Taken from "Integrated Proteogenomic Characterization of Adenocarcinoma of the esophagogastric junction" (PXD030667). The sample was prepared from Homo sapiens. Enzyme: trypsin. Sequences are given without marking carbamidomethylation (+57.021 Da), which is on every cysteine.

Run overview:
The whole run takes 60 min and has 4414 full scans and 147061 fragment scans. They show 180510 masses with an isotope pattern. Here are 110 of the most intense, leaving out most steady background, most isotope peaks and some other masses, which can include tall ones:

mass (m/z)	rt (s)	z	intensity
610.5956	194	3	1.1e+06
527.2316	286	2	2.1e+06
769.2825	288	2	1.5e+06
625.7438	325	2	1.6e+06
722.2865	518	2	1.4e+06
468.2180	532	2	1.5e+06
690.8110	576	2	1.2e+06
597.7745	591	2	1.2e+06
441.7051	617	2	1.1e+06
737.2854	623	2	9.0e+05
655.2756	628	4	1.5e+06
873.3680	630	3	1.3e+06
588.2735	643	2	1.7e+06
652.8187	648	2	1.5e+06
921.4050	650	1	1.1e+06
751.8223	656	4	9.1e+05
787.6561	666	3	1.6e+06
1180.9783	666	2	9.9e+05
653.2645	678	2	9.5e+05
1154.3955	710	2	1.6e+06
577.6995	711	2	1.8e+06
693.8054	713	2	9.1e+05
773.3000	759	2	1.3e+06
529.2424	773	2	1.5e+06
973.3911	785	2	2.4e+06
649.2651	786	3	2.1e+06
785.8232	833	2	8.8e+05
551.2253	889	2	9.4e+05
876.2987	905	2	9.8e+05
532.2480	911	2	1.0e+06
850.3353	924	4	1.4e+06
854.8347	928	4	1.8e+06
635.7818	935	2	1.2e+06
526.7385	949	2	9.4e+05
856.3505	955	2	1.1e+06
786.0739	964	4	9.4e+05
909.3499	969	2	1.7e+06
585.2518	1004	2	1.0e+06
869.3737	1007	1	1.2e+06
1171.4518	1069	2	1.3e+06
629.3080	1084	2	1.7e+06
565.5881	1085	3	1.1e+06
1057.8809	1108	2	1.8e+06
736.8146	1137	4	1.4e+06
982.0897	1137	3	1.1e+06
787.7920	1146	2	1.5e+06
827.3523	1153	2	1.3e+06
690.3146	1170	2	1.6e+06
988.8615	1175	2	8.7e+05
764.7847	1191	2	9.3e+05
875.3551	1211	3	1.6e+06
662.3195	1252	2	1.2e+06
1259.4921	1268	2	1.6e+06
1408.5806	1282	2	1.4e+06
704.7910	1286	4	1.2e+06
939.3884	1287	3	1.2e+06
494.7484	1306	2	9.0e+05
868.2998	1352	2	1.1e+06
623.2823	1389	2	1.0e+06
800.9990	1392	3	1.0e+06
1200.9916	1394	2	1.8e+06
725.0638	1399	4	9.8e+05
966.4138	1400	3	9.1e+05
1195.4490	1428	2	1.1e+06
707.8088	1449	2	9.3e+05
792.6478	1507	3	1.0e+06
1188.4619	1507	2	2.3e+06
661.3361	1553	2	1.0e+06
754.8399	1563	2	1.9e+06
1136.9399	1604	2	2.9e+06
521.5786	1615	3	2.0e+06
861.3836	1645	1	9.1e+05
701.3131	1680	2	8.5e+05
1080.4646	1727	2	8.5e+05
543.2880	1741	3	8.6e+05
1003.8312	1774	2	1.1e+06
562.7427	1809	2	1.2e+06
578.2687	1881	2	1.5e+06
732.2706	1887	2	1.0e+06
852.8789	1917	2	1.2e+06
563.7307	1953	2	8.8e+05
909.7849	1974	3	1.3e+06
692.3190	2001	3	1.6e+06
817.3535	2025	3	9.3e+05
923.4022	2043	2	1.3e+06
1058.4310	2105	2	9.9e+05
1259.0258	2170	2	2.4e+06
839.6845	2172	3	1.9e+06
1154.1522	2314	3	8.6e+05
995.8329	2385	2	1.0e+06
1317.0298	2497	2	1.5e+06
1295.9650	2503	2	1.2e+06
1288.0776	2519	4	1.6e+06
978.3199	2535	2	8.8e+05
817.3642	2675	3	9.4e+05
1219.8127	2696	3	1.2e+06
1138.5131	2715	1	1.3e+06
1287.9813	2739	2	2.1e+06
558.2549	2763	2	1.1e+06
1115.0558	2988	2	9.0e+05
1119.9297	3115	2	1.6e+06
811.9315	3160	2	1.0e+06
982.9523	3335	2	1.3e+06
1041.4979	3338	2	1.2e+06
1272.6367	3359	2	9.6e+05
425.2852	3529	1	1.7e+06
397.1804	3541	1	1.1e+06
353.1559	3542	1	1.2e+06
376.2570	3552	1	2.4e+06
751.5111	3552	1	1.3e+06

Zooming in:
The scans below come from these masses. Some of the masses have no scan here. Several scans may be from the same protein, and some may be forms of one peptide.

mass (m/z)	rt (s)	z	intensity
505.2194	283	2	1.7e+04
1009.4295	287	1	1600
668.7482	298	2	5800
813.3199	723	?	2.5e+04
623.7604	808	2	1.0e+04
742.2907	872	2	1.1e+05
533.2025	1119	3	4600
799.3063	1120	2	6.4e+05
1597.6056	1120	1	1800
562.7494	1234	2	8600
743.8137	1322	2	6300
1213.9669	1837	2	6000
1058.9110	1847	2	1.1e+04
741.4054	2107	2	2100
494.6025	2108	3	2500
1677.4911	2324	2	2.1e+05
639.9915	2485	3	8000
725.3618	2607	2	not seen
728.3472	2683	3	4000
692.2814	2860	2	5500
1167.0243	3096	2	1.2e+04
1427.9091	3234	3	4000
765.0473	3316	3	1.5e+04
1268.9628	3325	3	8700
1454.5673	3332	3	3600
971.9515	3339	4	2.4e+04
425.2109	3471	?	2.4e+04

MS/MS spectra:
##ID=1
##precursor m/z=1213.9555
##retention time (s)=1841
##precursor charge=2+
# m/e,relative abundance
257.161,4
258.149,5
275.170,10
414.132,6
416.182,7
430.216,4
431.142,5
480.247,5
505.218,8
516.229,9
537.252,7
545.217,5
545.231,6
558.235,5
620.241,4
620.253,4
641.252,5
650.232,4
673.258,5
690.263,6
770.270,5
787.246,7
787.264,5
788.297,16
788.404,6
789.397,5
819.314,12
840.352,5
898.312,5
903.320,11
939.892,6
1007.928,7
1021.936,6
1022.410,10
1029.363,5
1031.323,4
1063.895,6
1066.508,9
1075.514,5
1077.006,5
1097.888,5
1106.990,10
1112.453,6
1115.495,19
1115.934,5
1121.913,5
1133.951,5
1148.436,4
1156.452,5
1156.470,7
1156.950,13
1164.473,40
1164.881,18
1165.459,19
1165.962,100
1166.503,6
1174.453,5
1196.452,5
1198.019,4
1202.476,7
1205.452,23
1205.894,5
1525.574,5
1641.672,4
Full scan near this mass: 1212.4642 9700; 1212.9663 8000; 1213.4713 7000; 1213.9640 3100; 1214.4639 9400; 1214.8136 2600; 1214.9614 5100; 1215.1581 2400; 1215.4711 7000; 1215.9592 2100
Plausible peptides: {"EGDELEDNGKNFYES[Phospho]DDDQK": 0.85, "none of these": 0.15}
Fragment matches: {"257.161": "y2-H2O", "258.149": "y2-NH3", "275.170": "y2", "431.142": "b4", "505.218": "y4", "620.253": "y5", "673.258": "b6", "770.270": "b7-H2O", "787.246": "y6", "788.297": "b7", "1205.452": "p-NH3++", "1525.574": "y12"}

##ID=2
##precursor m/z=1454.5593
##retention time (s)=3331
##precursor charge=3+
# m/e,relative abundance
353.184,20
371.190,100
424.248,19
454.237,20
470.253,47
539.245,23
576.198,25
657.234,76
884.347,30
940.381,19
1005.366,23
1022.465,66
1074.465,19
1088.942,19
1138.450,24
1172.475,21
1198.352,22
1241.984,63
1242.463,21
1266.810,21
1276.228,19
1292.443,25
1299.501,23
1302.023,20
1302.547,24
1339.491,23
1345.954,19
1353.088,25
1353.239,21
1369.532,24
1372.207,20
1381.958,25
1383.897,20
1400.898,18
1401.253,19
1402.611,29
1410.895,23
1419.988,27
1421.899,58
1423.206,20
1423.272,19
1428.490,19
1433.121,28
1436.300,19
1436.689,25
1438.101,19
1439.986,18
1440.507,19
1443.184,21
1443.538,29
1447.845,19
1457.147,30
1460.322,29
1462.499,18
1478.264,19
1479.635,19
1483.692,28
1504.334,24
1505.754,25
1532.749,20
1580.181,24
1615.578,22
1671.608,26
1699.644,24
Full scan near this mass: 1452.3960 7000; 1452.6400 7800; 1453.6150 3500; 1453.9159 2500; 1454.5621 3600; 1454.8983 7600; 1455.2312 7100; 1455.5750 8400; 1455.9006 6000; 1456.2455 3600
Plausible peptides: {"EQLVPGS[Phospho]DKVEEDSEDEEEEEDPSES[Phospho]DFPGELSGFCR": 0.30, "EQLVPGS[Phospho]DKVEEDSEDEEEEEDPS[Phospho]ESDFPGELSGFCR": 0.10, "EQLVPGSDKVEEDS[Phospho]EDEEEEEDPSES[Phospho]DFPGELSGFCR": 0.10, "none of these": 0.50}
Same sequence; the site is what is uncertain.
Fragment matches (top candidate): {"353.184": "b3-H2O", "371.190": "b3", "470.253": "b4", "539.245": "y4", "940.381": "y16++", "1022.465": "y9", "1241.984": "b21++", "1299.501": "b22++", "1339.491": "b23-NH3++", "1419.988": "y24-NH3++", "1421.899": "p-H3PO4+++"}

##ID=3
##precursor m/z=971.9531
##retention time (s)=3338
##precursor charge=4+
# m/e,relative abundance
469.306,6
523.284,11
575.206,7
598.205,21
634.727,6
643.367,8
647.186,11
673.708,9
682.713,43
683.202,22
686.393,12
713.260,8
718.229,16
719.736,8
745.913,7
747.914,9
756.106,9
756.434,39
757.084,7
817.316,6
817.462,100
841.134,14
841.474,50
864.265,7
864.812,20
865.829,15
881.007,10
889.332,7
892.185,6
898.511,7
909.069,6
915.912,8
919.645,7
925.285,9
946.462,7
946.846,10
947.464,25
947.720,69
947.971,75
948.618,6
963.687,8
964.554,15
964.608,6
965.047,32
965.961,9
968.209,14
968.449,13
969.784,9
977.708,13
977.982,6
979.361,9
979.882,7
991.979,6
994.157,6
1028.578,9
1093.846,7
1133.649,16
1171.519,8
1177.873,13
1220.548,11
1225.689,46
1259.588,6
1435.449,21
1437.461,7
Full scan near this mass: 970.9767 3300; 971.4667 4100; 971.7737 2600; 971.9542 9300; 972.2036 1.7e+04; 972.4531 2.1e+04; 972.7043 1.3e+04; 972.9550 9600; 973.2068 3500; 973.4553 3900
Plausible peptides: {"LLEDS[Phospho]DS[Phospho]EDEAAPSPLQPALRPNPTAILDEAPKPK": 0.60, "none of these": 0.40}
Fragment matches: {"469.306": "y4", "523.284": "internal PSPLQ", "643.367": "y18+++", "745.913": "y14++", "756.106": "y21+++", "817.462": "y23+++", "841.134": "y24+++", "864.812": "y25+++", "947.464": "p-H3PO4++++", "947.720": "p-H3PO4++++ M+1", "947.971": "p-H3PO4++++ M+2", "964.554": "y18++", "1028.578": "y19++", "1133.649": "y21++", "1225.689": "y23++", "1435.449": "b12"}

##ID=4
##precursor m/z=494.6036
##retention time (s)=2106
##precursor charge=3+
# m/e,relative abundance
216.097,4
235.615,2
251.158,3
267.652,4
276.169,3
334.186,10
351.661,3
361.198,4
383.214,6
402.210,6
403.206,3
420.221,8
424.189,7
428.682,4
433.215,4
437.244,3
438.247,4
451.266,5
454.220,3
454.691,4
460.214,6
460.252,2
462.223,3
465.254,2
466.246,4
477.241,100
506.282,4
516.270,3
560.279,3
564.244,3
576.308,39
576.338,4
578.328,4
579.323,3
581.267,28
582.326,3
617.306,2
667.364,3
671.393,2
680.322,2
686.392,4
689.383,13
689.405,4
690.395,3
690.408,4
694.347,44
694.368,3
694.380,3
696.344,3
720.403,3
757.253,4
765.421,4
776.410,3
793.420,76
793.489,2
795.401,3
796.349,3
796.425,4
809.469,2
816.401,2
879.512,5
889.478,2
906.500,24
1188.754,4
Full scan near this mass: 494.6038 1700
Plausible peptides: {"SQIHDIVLVGGSTR": 0.99}
Fragment matches: {"216.097": "b2", "276.169": "y2", "402.210": "y4-H2O", "420.221": "y4", "438.247": "a4", "460.214": "y5-NH3", "466.246": "b4", "477.241": "y5", "564.244": "b5-NH3", "576.308": "y6", "581.267": "b5", "671.393": "y7-H2O", "689.383": "y13-NH3++", "689.405": "y7", "694.347": "b6", "765.421": "a7", "793.420": "b7", "889.478": "b8-NH3", "906.500": "b8"}

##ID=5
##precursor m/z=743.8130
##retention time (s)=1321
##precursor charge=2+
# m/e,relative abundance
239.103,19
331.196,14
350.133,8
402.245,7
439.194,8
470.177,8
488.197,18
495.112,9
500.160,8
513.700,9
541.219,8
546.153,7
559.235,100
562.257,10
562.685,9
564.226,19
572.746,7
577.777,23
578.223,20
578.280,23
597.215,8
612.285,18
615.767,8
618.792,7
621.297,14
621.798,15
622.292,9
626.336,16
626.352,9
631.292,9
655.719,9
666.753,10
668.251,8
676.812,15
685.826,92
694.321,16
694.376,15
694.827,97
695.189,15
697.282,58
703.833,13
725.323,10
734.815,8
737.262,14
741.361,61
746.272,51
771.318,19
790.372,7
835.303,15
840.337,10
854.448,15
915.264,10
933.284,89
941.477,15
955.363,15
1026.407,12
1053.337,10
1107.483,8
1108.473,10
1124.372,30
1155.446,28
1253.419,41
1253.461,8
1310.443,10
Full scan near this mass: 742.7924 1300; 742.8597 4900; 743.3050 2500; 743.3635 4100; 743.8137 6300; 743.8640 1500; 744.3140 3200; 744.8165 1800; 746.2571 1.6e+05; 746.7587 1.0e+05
Plausible peptides: {"FSSGS[Phospho]SIDSHVQR": 0.75, "FSS[Phospho]GSSIDSHVQR": 0.15}
Same sequence; the site is what is uncertain.
Fragment matches (top candidate): {"402.245": "y3", "439.194": "internal DSHV", "546.153": "b5", "577.777": "y11-H3PO4++", "578.280": "y11-H3PO4++ M+1", "621.297": "y12-H3PO4++", "621.798": "y12-H3PO4++ M+1", "626.336": "y5", "694.827": "p-H3PO4++", "734.815": "p-H2O++", "741.361": "y6", "746.272": "b7", "854.448": "y7", "941.477": "y8", "1108.473": "y9"}

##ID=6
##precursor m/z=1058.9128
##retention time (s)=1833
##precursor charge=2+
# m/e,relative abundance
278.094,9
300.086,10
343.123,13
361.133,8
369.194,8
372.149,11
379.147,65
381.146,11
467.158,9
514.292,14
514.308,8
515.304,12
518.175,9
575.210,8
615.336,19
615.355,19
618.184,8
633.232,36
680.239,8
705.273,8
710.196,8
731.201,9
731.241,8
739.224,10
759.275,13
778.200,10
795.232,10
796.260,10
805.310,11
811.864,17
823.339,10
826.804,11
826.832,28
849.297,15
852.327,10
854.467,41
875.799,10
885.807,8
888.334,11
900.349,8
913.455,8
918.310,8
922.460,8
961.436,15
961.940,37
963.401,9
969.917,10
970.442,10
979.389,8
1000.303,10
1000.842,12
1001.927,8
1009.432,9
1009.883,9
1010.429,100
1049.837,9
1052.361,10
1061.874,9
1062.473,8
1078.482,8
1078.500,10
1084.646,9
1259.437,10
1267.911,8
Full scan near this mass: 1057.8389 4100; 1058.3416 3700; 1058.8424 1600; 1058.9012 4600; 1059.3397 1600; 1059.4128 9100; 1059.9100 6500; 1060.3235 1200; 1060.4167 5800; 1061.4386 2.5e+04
Plausible peptides: unassigned

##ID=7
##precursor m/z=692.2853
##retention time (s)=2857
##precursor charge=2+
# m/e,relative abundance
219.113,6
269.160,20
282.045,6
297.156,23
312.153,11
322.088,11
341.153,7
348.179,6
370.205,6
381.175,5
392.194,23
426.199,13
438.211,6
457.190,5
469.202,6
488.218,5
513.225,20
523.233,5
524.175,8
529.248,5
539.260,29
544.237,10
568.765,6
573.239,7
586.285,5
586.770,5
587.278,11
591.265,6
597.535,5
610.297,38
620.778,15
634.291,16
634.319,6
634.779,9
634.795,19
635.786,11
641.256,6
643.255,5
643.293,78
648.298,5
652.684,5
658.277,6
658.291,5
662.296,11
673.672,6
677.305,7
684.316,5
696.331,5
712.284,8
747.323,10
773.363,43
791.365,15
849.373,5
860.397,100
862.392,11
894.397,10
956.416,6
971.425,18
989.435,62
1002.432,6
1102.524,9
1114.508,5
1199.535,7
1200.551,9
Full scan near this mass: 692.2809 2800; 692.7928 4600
Plausible peptides: {"NS[Phospho]LESYAFNMK": 0.99}
Fragment matches: {"219.113": "internal AF", "282.045": "b2", "297.156": "b3-H3PO4", "392.194": "y3", "426.199": "b4-H3PO4", "469.202": "internal SYAF", "513.225": "b5-H3PO4", "524.175": "b4", "539.260": "y4", "586.285": "y10-H3PO4++", "610.297": "y5", "643.293": "p-H3PO4++", "747.323": "b7-H3PO4", "773.363": "y6", "860.397": "y7", "894.397": "b8-H3PO4", "971.425": "y8-H2O", "989.435": "y8", "1102.524": "y9"}

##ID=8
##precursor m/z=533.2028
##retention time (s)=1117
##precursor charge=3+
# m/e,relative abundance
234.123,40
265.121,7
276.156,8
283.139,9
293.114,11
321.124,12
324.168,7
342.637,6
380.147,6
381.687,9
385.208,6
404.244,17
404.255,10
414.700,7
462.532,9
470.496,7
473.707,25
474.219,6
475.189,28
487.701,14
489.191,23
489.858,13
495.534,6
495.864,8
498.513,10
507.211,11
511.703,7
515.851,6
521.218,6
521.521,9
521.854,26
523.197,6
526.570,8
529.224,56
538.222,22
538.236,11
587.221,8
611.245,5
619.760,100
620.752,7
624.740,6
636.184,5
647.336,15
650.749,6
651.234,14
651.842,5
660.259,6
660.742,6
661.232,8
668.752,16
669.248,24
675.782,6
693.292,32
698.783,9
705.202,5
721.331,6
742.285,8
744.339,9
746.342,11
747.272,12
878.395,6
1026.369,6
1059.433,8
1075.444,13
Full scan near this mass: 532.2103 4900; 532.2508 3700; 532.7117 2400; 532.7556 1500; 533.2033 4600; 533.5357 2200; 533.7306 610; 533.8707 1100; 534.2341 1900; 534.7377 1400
Plausible peptides: {"NFYES[Phospho]DDDQKEK": 0.99}
Fragment matches: {"234.123": "a2", "276.156": "y2", "324.168": "y5++", "381.687": "y6++", "404.255": "y3", "473.707": "y8-H3PO4++", "538.236": "y9-H3PO4++", "587.221": "y9++", "619.760": "y10-H3PO4++", "647.336": "y5", "668.752": "y10++", "669.248": "y10++ M+1", "693.292": "y11-H3PO4++", "742.285": "y11++", "1026.369": "y8-H2O"}

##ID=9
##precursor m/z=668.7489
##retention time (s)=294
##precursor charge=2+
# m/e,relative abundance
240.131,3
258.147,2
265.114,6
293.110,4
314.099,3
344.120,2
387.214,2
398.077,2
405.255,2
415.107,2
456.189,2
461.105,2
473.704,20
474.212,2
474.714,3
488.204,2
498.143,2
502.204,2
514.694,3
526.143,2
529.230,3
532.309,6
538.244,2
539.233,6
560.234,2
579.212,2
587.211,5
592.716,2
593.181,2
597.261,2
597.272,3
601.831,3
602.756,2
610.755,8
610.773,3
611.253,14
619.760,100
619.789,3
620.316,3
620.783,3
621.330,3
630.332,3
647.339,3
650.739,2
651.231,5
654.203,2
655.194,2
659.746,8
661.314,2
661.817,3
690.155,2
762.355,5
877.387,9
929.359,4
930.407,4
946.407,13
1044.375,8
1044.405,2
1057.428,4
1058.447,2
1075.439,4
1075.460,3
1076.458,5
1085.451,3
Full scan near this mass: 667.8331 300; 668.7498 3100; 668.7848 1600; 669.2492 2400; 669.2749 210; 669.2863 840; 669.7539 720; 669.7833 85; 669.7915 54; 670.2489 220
Plausible peptides: {"YES[Phospho]DDDQKEK": 0.99}
Fragment matches: {"258.147": "y2-H2O", "265.114": "a2", "293.110": "b2", "387.214": "y3-NH3", "473.704": "y8-H3PO4++", "532.309": "y4", "587.211": "y9++", "619.760": "p-H3PO4++", "647.339": "y5", "659.746": "p-H2O++", "690.155": "b5", "762.355": "y6", "877.387": "y7", "946.407": "y8-H3PO4", "1044.375": "y8", "1075.460": "y9-H3PO4"}

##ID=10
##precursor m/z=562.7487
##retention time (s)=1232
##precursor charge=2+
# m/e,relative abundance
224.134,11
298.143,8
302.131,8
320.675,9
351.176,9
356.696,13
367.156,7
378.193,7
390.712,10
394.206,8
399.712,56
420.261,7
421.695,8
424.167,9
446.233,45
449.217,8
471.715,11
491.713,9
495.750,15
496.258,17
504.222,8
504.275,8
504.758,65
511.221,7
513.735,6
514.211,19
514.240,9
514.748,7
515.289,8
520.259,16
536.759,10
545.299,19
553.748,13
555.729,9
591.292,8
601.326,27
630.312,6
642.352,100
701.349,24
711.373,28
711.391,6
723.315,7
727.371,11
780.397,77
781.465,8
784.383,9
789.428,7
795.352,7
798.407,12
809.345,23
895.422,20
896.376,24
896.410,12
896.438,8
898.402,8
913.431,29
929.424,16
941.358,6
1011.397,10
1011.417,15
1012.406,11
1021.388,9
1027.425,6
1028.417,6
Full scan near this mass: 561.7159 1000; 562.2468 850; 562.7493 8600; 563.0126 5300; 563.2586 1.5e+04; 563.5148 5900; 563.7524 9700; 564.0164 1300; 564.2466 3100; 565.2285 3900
Plausible peptides: {"LDSS[Phospho]PVSSPR": 0.98}
Fragment matches: {"298.143": "b3-H2O", "399.712": "y8-H3PO4++", "446.233": "y4", "545.299": "y5", "553.748": "p-H2O++", "642.352": "y6", "711.373": "y7-H3PO4", "798.407": "y8-H3PO4", "809.345": "y7", "896.376": "y8", "913.431": "y9-H3PO4", "1011.417": "y9"}

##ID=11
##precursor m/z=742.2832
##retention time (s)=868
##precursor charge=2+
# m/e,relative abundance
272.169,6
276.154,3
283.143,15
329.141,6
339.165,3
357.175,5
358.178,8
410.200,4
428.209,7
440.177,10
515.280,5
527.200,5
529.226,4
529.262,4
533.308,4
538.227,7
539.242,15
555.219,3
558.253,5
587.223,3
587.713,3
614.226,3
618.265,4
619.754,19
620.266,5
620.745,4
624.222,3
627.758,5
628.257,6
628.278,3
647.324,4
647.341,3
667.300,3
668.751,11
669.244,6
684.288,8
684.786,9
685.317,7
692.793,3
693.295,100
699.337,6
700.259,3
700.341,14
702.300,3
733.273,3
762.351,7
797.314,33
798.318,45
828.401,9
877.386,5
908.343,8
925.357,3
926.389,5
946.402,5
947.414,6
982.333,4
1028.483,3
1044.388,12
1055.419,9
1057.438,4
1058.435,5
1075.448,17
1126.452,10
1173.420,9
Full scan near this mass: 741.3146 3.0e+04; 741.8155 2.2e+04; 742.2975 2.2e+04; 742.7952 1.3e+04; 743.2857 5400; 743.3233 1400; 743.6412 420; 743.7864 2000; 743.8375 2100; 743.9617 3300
Relative to scan 8, this peptide measures about 114.03 Da lighter. The peaks in common include scan 8's y2, y5, y9++ and y10++.
Plausible peptides: {"FYES[Phospho]DDDQKEK": 0.99}
Fragment matches: {"276.154": "y2", "283.143": "a2", "440.177": "b3", "515.280": "y4-NH3", "538.227": "y9-H3PO4++", "587.223": "y9++", "619.754": "y10-H3PO4++", "624.222": "b5-H3PO4", "647.341": "y5", "668.751": "y10++", "669.244": "b10++", "693.295": "p-H3PO4++", "733.273": "p-H2O++", "762.351": "y6", "877.386": "y7", "946.402": "y8-H3PO4", "982.333": "b8-H3PO4", "1044.388": "y8", "1075.448": "y9-H3PO4", "1173.420": "y9"}

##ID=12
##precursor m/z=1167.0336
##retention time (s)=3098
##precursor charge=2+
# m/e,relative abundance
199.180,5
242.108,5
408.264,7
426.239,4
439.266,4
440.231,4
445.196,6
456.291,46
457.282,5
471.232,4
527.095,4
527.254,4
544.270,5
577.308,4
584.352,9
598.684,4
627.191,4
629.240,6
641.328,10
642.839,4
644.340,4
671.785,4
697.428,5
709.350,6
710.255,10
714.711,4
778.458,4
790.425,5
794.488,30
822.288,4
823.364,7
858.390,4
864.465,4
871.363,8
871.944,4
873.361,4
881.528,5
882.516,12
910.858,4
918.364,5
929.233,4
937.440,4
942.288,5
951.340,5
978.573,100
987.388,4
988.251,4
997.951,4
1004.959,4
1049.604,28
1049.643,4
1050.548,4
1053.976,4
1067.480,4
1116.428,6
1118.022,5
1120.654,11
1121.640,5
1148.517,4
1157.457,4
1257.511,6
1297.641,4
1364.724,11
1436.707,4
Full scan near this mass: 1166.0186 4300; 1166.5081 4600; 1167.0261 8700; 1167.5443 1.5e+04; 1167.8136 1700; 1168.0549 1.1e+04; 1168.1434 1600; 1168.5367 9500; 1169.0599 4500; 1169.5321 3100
Plausible peptides: {"LLEDS[Phospho]DSEDEAAPSPLQPALR": 0.60, "LLEDSDS[Phospho]EDEAAPSPLQPALR": 0.40}
Same sequence; the site is what is uncertain.
Fragment matches (top candidate): {"199.180": "a2", "439.266": "y4-NH3", "456.291": "y4", "584.352": "y5", "697.428": "y6", "794.488": "y7", "822.288": "b7-H2O", "871.363": "b8-H3PO4", "881.528": "y8", "951.340": "b8-H2O", "978.573": "y9", "1004.959": "y19-H3PO4++", "1049.604": "y10", "1118.022": "p-H3PO4++", "1120.654": "y11", "1257.511": "b12-H3PO4", "1364.724": "y13"}

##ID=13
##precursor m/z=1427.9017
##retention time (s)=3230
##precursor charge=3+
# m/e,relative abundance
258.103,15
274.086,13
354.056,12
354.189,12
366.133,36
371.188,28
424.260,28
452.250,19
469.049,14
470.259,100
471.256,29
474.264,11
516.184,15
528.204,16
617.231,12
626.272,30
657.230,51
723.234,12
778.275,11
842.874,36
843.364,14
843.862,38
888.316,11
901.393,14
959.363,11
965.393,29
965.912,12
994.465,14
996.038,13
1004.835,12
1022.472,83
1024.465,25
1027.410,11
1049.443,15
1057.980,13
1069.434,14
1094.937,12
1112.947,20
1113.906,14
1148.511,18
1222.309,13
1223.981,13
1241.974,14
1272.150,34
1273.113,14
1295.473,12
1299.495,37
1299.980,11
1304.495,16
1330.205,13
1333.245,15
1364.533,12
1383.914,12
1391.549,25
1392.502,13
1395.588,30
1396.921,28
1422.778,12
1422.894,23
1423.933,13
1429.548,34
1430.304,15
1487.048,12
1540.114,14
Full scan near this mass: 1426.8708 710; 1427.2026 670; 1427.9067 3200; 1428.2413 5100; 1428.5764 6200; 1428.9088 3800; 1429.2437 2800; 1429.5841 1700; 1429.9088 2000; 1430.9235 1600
Plausible peptides: {"EQLVPGS[Phospho]DKVEEDSEDEEEEEDPSESDFPGELSGFCR": 0.65, "EQLVPGSDKVEEDS[Phospho]EDEEEEEDPSESDFPGELSGFCR": 0.20}
Same sequence; the site is what is uncertain.
Fragment matches (top candidate): {"258.103": "b2", "371.188": "b3", "452.250": "b4-H2O", "470.259": "b4", "626.272": "y5", "842.874": "y15++", "1022.472": "y9", "1112.947": "b19++", "1241.974": "b21++", "1299.495": "b22++", "1391.549": "b24++"}

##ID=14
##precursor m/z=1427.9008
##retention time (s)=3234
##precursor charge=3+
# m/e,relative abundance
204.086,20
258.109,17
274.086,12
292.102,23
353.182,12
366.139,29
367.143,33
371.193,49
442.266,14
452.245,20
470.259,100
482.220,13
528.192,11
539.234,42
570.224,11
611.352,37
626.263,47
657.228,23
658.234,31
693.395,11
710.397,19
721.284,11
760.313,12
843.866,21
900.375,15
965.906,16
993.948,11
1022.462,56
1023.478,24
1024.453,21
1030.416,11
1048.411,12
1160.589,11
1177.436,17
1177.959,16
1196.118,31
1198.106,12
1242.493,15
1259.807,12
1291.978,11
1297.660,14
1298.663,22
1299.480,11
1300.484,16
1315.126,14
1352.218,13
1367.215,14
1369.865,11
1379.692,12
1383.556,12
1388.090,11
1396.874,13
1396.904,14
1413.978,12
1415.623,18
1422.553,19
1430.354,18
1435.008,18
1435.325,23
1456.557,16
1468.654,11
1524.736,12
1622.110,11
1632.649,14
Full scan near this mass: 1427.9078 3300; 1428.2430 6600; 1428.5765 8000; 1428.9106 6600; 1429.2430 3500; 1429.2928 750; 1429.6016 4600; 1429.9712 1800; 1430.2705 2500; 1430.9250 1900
Plausible peptides: {"EQLVPGS[Phospho]DKVEEDSEDEEEEEDPSESDFPGELSGFCR": 0.60, "EQLVPGSDKVEEDS[Phospho]EDEEEEEDPSESDFPGELSGFCR": 0.25, "none of these": 0.15}
Same sequence; the site is what is uncertain.
Fragment matches (top candidate): {"258.109": "b2", "353.182": "b3-H2O", "371.193": "b3", "442.266": "a4", "452.245": "b4-H2O", "470.259": "b4", "482.220": "y3", "539.234": "y4", "626.263": "y5", "900.375": "y16++", "1022.462": "y9", "1048.411": "b18++", "1177.436": "b20++", "1299.480": "b22++", "1622.110": "b28-NH3++"}

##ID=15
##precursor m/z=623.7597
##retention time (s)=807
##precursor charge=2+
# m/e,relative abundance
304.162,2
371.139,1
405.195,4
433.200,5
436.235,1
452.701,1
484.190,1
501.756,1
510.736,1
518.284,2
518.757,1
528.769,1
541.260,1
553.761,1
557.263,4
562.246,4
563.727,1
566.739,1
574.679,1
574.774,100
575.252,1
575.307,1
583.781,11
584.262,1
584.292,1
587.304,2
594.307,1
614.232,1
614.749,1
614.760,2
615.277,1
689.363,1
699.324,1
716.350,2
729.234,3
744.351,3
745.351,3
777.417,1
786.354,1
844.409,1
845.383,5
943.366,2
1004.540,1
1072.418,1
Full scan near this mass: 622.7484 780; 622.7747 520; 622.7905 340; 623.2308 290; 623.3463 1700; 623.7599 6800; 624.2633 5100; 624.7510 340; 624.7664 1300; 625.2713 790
Plausible peptides: {"[Gln->pyro-Glu]-QHRLS[Phospho]EEER": 0.99}
Fragment matches: {"304.162": "y2", "405.195": "b3", "433.200": "y3", "518.284": "b4", "562.246": "y4", "574.774": "p-H3PO4++", "587.304": "b5-H3PO4", "614.760": "p-H2O++", "716.350": "b6-H3PO4", "729.234": "y5", "744.351": "y6-H3PO4", "845.383": "b7-H3PO4", "943.366": "b7", "1072.418": "b8"}

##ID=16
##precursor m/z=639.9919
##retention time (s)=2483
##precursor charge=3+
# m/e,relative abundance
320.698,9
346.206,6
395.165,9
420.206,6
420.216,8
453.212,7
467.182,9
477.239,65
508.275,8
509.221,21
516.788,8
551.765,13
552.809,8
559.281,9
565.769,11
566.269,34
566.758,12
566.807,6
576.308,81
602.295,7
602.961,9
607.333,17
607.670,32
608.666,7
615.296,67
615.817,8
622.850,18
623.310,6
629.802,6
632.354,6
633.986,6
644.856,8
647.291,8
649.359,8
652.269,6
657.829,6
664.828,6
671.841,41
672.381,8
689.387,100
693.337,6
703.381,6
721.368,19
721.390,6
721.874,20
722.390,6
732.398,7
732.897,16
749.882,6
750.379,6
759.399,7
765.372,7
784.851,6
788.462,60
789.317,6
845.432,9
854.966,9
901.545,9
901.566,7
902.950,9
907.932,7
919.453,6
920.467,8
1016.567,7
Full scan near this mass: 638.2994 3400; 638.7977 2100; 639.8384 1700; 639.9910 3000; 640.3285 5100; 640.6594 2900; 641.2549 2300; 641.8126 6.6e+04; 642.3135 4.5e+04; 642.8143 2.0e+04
Compared with scan 4, this peptide measures about 436.16 Da heavier. The peaks in common include that scan's y4, y5 and y6. Moved by the same mass: scan 4's b2 to 652.269 (b5 here).
Plausible peptides: {"LDKS[Phospho]QIHDIVLVGGSTR": 0.99}
Fragment matches: {"420.216": "y4", "477.239": "y5", "509.221": "b8++", "559.281": "y6-NH3", "565.769": "b9++", "576.308": "y6", "602.295": "y16+++", "607.333": "p-H3PO4+++", "607.670": "p-H3PO4+++ M+1", "615.296": "b10++", "622.850": "b11-H3PO4++", "633.986": "p-H2O+++", "652.269": "b5", "671.841": "b11++", "672.381": "y7-NH3", "689.387": "y7", "721.368": "b12++", "721.874": "b12++ M+1", "732.398": "y14-H3PO4++", "749.882": "b13++", "750.379": "b13++ M+1", "788.462": "y8", "845.432": "y15++", "901.545": "y9", "902.950": "y16++", "919.453": "b8-H3PO4", "1016.567": "y10"}

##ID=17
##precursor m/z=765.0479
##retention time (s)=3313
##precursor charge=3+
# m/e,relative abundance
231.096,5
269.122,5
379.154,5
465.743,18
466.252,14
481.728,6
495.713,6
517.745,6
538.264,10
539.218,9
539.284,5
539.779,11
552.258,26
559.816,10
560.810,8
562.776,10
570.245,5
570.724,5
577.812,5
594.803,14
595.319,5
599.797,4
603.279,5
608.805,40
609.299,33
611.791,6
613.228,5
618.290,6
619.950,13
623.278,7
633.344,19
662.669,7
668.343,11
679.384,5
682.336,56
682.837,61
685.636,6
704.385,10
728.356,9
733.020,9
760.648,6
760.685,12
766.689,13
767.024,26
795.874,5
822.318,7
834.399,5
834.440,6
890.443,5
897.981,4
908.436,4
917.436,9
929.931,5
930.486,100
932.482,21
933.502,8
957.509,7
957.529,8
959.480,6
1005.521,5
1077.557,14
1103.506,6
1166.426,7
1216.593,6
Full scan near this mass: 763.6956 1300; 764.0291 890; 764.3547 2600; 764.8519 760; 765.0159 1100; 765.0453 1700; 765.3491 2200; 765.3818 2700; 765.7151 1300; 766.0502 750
Plausible peptides: {"KKS[Phospho]DPEGPALLFPESELSIR": 0.90}
Fragment matches: {"465.743": "y8++", "495.713": "b9++", "539.218": "b4", "539.284": "y9++", "552.258": "b10++", "559.816": "b11-H3PO4++", "599.797": "b11-H2O++", "608.805": "b11++", "633.344": "b12-H3PO4++", "679.384": "y12-NH3++", "682.336": "b12++", "682.837": "b12++ M+1", "704.385": "y6", "930.486": "y8", "1005.521": "b10-H3PO4", "1077.557": "y9", "1103.506": "b10", "1216.593": "b11"}

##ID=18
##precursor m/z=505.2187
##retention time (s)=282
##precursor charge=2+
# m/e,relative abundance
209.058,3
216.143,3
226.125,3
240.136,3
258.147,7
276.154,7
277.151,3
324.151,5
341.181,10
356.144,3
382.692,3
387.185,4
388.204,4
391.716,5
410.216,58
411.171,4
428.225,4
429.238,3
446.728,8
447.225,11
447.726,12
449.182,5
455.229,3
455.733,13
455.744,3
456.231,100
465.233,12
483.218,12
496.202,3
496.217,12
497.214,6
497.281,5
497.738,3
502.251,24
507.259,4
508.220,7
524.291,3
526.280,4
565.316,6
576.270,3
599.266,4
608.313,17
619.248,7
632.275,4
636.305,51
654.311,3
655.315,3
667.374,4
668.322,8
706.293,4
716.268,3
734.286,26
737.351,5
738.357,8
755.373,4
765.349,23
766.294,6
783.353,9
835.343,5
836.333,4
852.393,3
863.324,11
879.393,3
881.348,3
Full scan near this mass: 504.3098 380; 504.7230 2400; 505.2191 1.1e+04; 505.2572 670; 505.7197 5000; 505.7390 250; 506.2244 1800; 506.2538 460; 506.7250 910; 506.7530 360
Plausible peptides: {"RSPS[Phospho]PEEK": 0.95}
Fragment matches: {"216.143": "a2", "226.125": "b2-H2O", "258.147": "y2-H2O", "276.154": "y2", "356.144": "internal PEE", "387.185": "y3-H2O", "410.216": "b4-H3PO4", "456.231": "p-H3PO4++", "496.217": "p-H2O++", "502.251": "y4", "507.259": "b5-H3PO4", "636.305": "b6-H3PO4", "668.322": "y6-H3PO4", "706.293": "a6", "716.268": "b6-H2O", "734.286": "b6", "765.349": "b7-H3PO4", "766.294": "y6", "863.324": "b7"}

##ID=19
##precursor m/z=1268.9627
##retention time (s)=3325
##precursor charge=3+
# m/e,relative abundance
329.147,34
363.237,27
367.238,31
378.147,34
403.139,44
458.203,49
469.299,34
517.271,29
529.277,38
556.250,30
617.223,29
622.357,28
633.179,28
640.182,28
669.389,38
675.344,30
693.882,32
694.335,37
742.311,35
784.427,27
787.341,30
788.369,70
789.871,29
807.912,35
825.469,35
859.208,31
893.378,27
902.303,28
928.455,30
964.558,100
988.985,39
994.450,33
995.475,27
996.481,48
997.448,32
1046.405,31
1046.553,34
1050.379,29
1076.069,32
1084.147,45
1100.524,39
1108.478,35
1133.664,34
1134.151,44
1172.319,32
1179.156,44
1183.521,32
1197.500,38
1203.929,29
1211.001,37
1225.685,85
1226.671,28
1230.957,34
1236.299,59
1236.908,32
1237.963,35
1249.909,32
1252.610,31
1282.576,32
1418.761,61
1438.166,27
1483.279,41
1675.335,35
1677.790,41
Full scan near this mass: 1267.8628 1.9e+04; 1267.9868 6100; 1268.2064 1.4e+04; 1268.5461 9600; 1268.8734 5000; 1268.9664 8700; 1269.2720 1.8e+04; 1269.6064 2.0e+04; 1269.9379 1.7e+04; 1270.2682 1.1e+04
Plausible peptides: {"LLEDS[Phospho]DSEDEAAPSPLQPALRPNPTAILDEAPKPK": 0.45, "LLEDSDS[Phospho]EDEAAPSPLQPALRPNPTAILDEAPKPK": 0.10, "none of these": 0.45}
Same sequence; the site is what is uncertain.
Fragment matches (top candidate): {"669.389": "y6", "742.311": "b7-H3PO4", "784.427": "y7", "964.558": "y18++", "1133.664": "y21++", "1225.685": "y23++", "1236.299": "p-H3PO4+++", "1418.761": "y27++", "1483.279": "y28++"}

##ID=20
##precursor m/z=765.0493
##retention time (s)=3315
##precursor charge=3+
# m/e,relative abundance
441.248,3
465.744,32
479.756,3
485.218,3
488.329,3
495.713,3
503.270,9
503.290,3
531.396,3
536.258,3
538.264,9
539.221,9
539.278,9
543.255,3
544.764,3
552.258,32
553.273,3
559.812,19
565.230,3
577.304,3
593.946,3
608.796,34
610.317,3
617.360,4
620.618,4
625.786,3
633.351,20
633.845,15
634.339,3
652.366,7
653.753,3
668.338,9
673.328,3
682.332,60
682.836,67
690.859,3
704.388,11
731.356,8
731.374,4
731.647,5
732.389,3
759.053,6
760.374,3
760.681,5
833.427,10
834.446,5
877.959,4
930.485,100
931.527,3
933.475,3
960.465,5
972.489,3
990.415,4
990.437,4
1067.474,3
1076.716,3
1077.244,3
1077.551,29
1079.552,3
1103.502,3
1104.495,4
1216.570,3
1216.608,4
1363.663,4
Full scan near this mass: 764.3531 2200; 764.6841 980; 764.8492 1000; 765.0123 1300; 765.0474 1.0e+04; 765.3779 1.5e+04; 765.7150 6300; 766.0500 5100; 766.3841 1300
Same precursor as scan 17 and at about the same time. Shared peaks include scan 17's b11, b11++, b12++, y6, y8, y8++, y9 and y9++.
Plausible peptides: {"KKS[Phospho]DPEGPALLFPESELSIR": 0.90}
Fragment matches: {"441.248": "b4-H3PO4", "465.744": "y8++", "495.713": "b9++", "503.270": "b10-H3PO4++", "539.221": "b4", "539.278": "y9++", "543.255": "b10-H2O++", "552.258": "b10++", "559.812": "b11-H3PO4++", "608.796": "b11++", "617.360": "y5", "633.351": "b12-H3PO4++", "652.366": "y11++", "673.328": "b12-H2O++", "682.332": "b12++", "682.836": "b12++ M+1", "704.388": "y6", "732.389": "p-H3PO4+++", "759.053": "p-H2O+++", "833.427": "y7", "877.959": "y16++", "930.485": "y8", "990.437": "b9", "1077.551": "y9", "1103.502": "b10", "1216.608": "b11", "1363.663": "b12"}

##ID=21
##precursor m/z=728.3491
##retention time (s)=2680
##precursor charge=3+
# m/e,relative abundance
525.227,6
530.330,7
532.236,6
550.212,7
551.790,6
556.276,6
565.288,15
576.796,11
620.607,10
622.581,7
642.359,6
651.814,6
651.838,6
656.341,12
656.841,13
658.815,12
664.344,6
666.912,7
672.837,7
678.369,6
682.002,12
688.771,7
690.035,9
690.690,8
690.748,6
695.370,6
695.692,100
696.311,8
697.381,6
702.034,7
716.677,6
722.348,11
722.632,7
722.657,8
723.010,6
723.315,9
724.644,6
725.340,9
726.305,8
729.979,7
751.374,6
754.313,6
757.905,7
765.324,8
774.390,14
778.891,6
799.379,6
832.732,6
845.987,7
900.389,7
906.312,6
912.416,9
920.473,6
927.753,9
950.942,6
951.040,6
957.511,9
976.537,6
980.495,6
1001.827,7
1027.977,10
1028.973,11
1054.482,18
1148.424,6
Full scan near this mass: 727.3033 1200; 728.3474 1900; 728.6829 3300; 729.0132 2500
Plausible peptides: unassigned

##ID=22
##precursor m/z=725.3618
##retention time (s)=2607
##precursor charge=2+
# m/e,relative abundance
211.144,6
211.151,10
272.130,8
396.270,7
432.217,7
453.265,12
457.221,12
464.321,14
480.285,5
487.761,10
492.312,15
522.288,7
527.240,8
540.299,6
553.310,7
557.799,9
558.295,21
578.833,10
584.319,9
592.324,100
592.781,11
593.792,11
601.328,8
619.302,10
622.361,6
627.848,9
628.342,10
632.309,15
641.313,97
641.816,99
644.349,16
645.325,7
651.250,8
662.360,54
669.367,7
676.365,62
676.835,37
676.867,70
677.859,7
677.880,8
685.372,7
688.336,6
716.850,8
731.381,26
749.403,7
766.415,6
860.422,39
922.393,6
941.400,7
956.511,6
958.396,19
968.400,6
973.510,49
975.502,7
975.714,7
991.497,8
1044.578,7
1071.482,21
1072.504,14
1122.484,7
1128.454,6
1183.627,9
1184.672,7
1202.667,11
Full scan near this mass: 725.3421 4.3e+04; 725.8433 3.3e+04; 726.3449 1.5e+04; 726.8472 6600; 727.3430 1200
Plausible peptides: {"PAPLLES[Phospho]PFKDR": 0.99}
Fragment matches: {"211.144": "internal PL", "272.130": "y2-H2O", "453.265": "internal PLLE", "464.321": "a5", "492.312": "b5", "527.240": "y8-H2O++", "592.324": "y10-H3PO4++", "592.781": "y9++", "627.848": "y11-H3PO4++", "632.309": "y10-H2O++", "641.313": "y10++", "641.816": "y10++ M+1", "644.349": "y5-H2O", "645.325": "y5-NH3", "662.360": "y5", "676.365": "p-H3PO4++", "676.835": "y11++", "676.867": "p-H3PO4++ M+1", "716.850": "p-NH3++", "731.381": "y6-H3PO4", "860.422": "y7-H3PO4", "958.396": "y7", "973.510": "y8-H3PO4", "1071.482": "y8", "1183.627": "y10-H3PO4"}

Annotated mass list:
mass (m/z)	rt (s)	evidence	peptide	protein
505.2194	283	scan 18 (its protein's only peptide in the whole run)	RSPS[Phospho]PEEK	DNAJB2 (rests on one peptide)
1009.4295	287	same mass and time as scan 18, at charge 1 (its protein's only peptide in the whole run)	RSPS[Phospho]PEEK	DNAJB2 (rests on one peptide)
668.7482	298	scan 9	YES[Phospho]DDDQKEK	AP3B1
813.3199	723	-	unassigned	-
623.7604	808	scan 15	[Gln->pyro-Glu]-QHRLS[Phospho]EEER	YJU2
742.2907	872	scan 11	FYES[Phospho]DDDQKEK	AP3B1
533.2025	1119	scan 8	NFYES[Phospho]DDDQKEK	AP3B1
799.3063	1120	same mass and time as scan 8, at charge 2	NFYES[Phospho]DDDQKEK	AP3B1
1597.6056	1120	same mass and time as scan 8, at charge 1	NFYES[Phospho]DDDQKEK	AP3B1
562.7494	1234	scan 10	LDSS[Phospho]PVSSPR	ZFC3H1
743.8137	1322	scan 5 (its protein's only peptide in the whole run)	FSSGS[Phospho]SIDSHVQR (site uncertain)	SGSM2 (rests on one peptide)
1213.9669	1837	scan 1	EGDELEDNGKNFYES[Phospho]DDDQK	AP3B1
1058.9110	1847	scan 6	unassigned	-
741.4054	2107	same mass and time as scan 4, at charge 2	SQIHDIVLVGGSTR	HSPA8
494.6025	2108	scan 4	SQIHDIVLVGGSTR	HSPA8
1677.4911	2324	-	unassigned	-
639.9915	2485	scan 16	LDKS[Phospho]QIHDIVLVGGSTR	HSPA8
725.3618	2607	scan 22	PAPLLES[Phospho]PFKDR	AP3B1
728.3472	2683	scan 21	unassigned	-
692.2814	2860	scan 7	NS[Phospho]LESYAFNMK	HSPA8
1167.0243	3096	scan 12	LLEDS[Phospho]DSEDEAAPSPLQPALR (site uncertain)	YJU2
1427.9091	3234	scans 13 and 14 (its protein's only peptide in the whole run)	EQLVPGS[Phospho]DKVEEDSEDEEEEEDPSESDFPGELSGFCR (site uncertain)	EVA1C (rests on one peptide)
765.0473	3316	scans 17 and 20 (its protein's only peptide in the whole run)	KKS[Phospho]DPEGPALLFPESELSIR	SLC39A11 (rests on one peptide)
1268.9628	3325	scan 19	LLEDS[Phospho]DSEDEAAPSPLQPALRPNPTAILDEAPKPK (only a guess)	YJU2, if the peptide is right
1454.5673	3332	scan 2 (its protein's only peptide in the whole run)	EQLVPGS[Phospho]DKVEEDSEDEEEEEDPSES[Phospho]DFPGELSGFCR (only a guess)	EVA1C, if the peptide is right (rests on one peptide)
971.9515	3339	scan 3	LLEDS[Phospho]DS[Phospho]EDEAAPSPLQPALRPNPTAILDEAPKPK (uncertain)	YJU2, if the peptide is right
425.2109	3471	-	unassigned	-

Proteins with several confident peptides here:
- Scans 1, 8, 9, 11 and 22: 5 peptides of AP-3 complex subunit beta-1 (AP3B1, O00203). These scans cover residues 262-283 and 603-614 of its 1094 residues.
- Scans 4, 7 and 16: 3 peptides of Heat shock cognate 71 kDa protein (HSPA8, P11142). These scans cover residues 326-342 and 540-550 of its 646 residues.
- Scans 12 and 15: 2 peptides of Splicing factor YJU2 (YJU2, Q9BW85). These scans cover residues 175-183 and 207-227 of its 323 residues. Scans 3 and 19 may belong here too.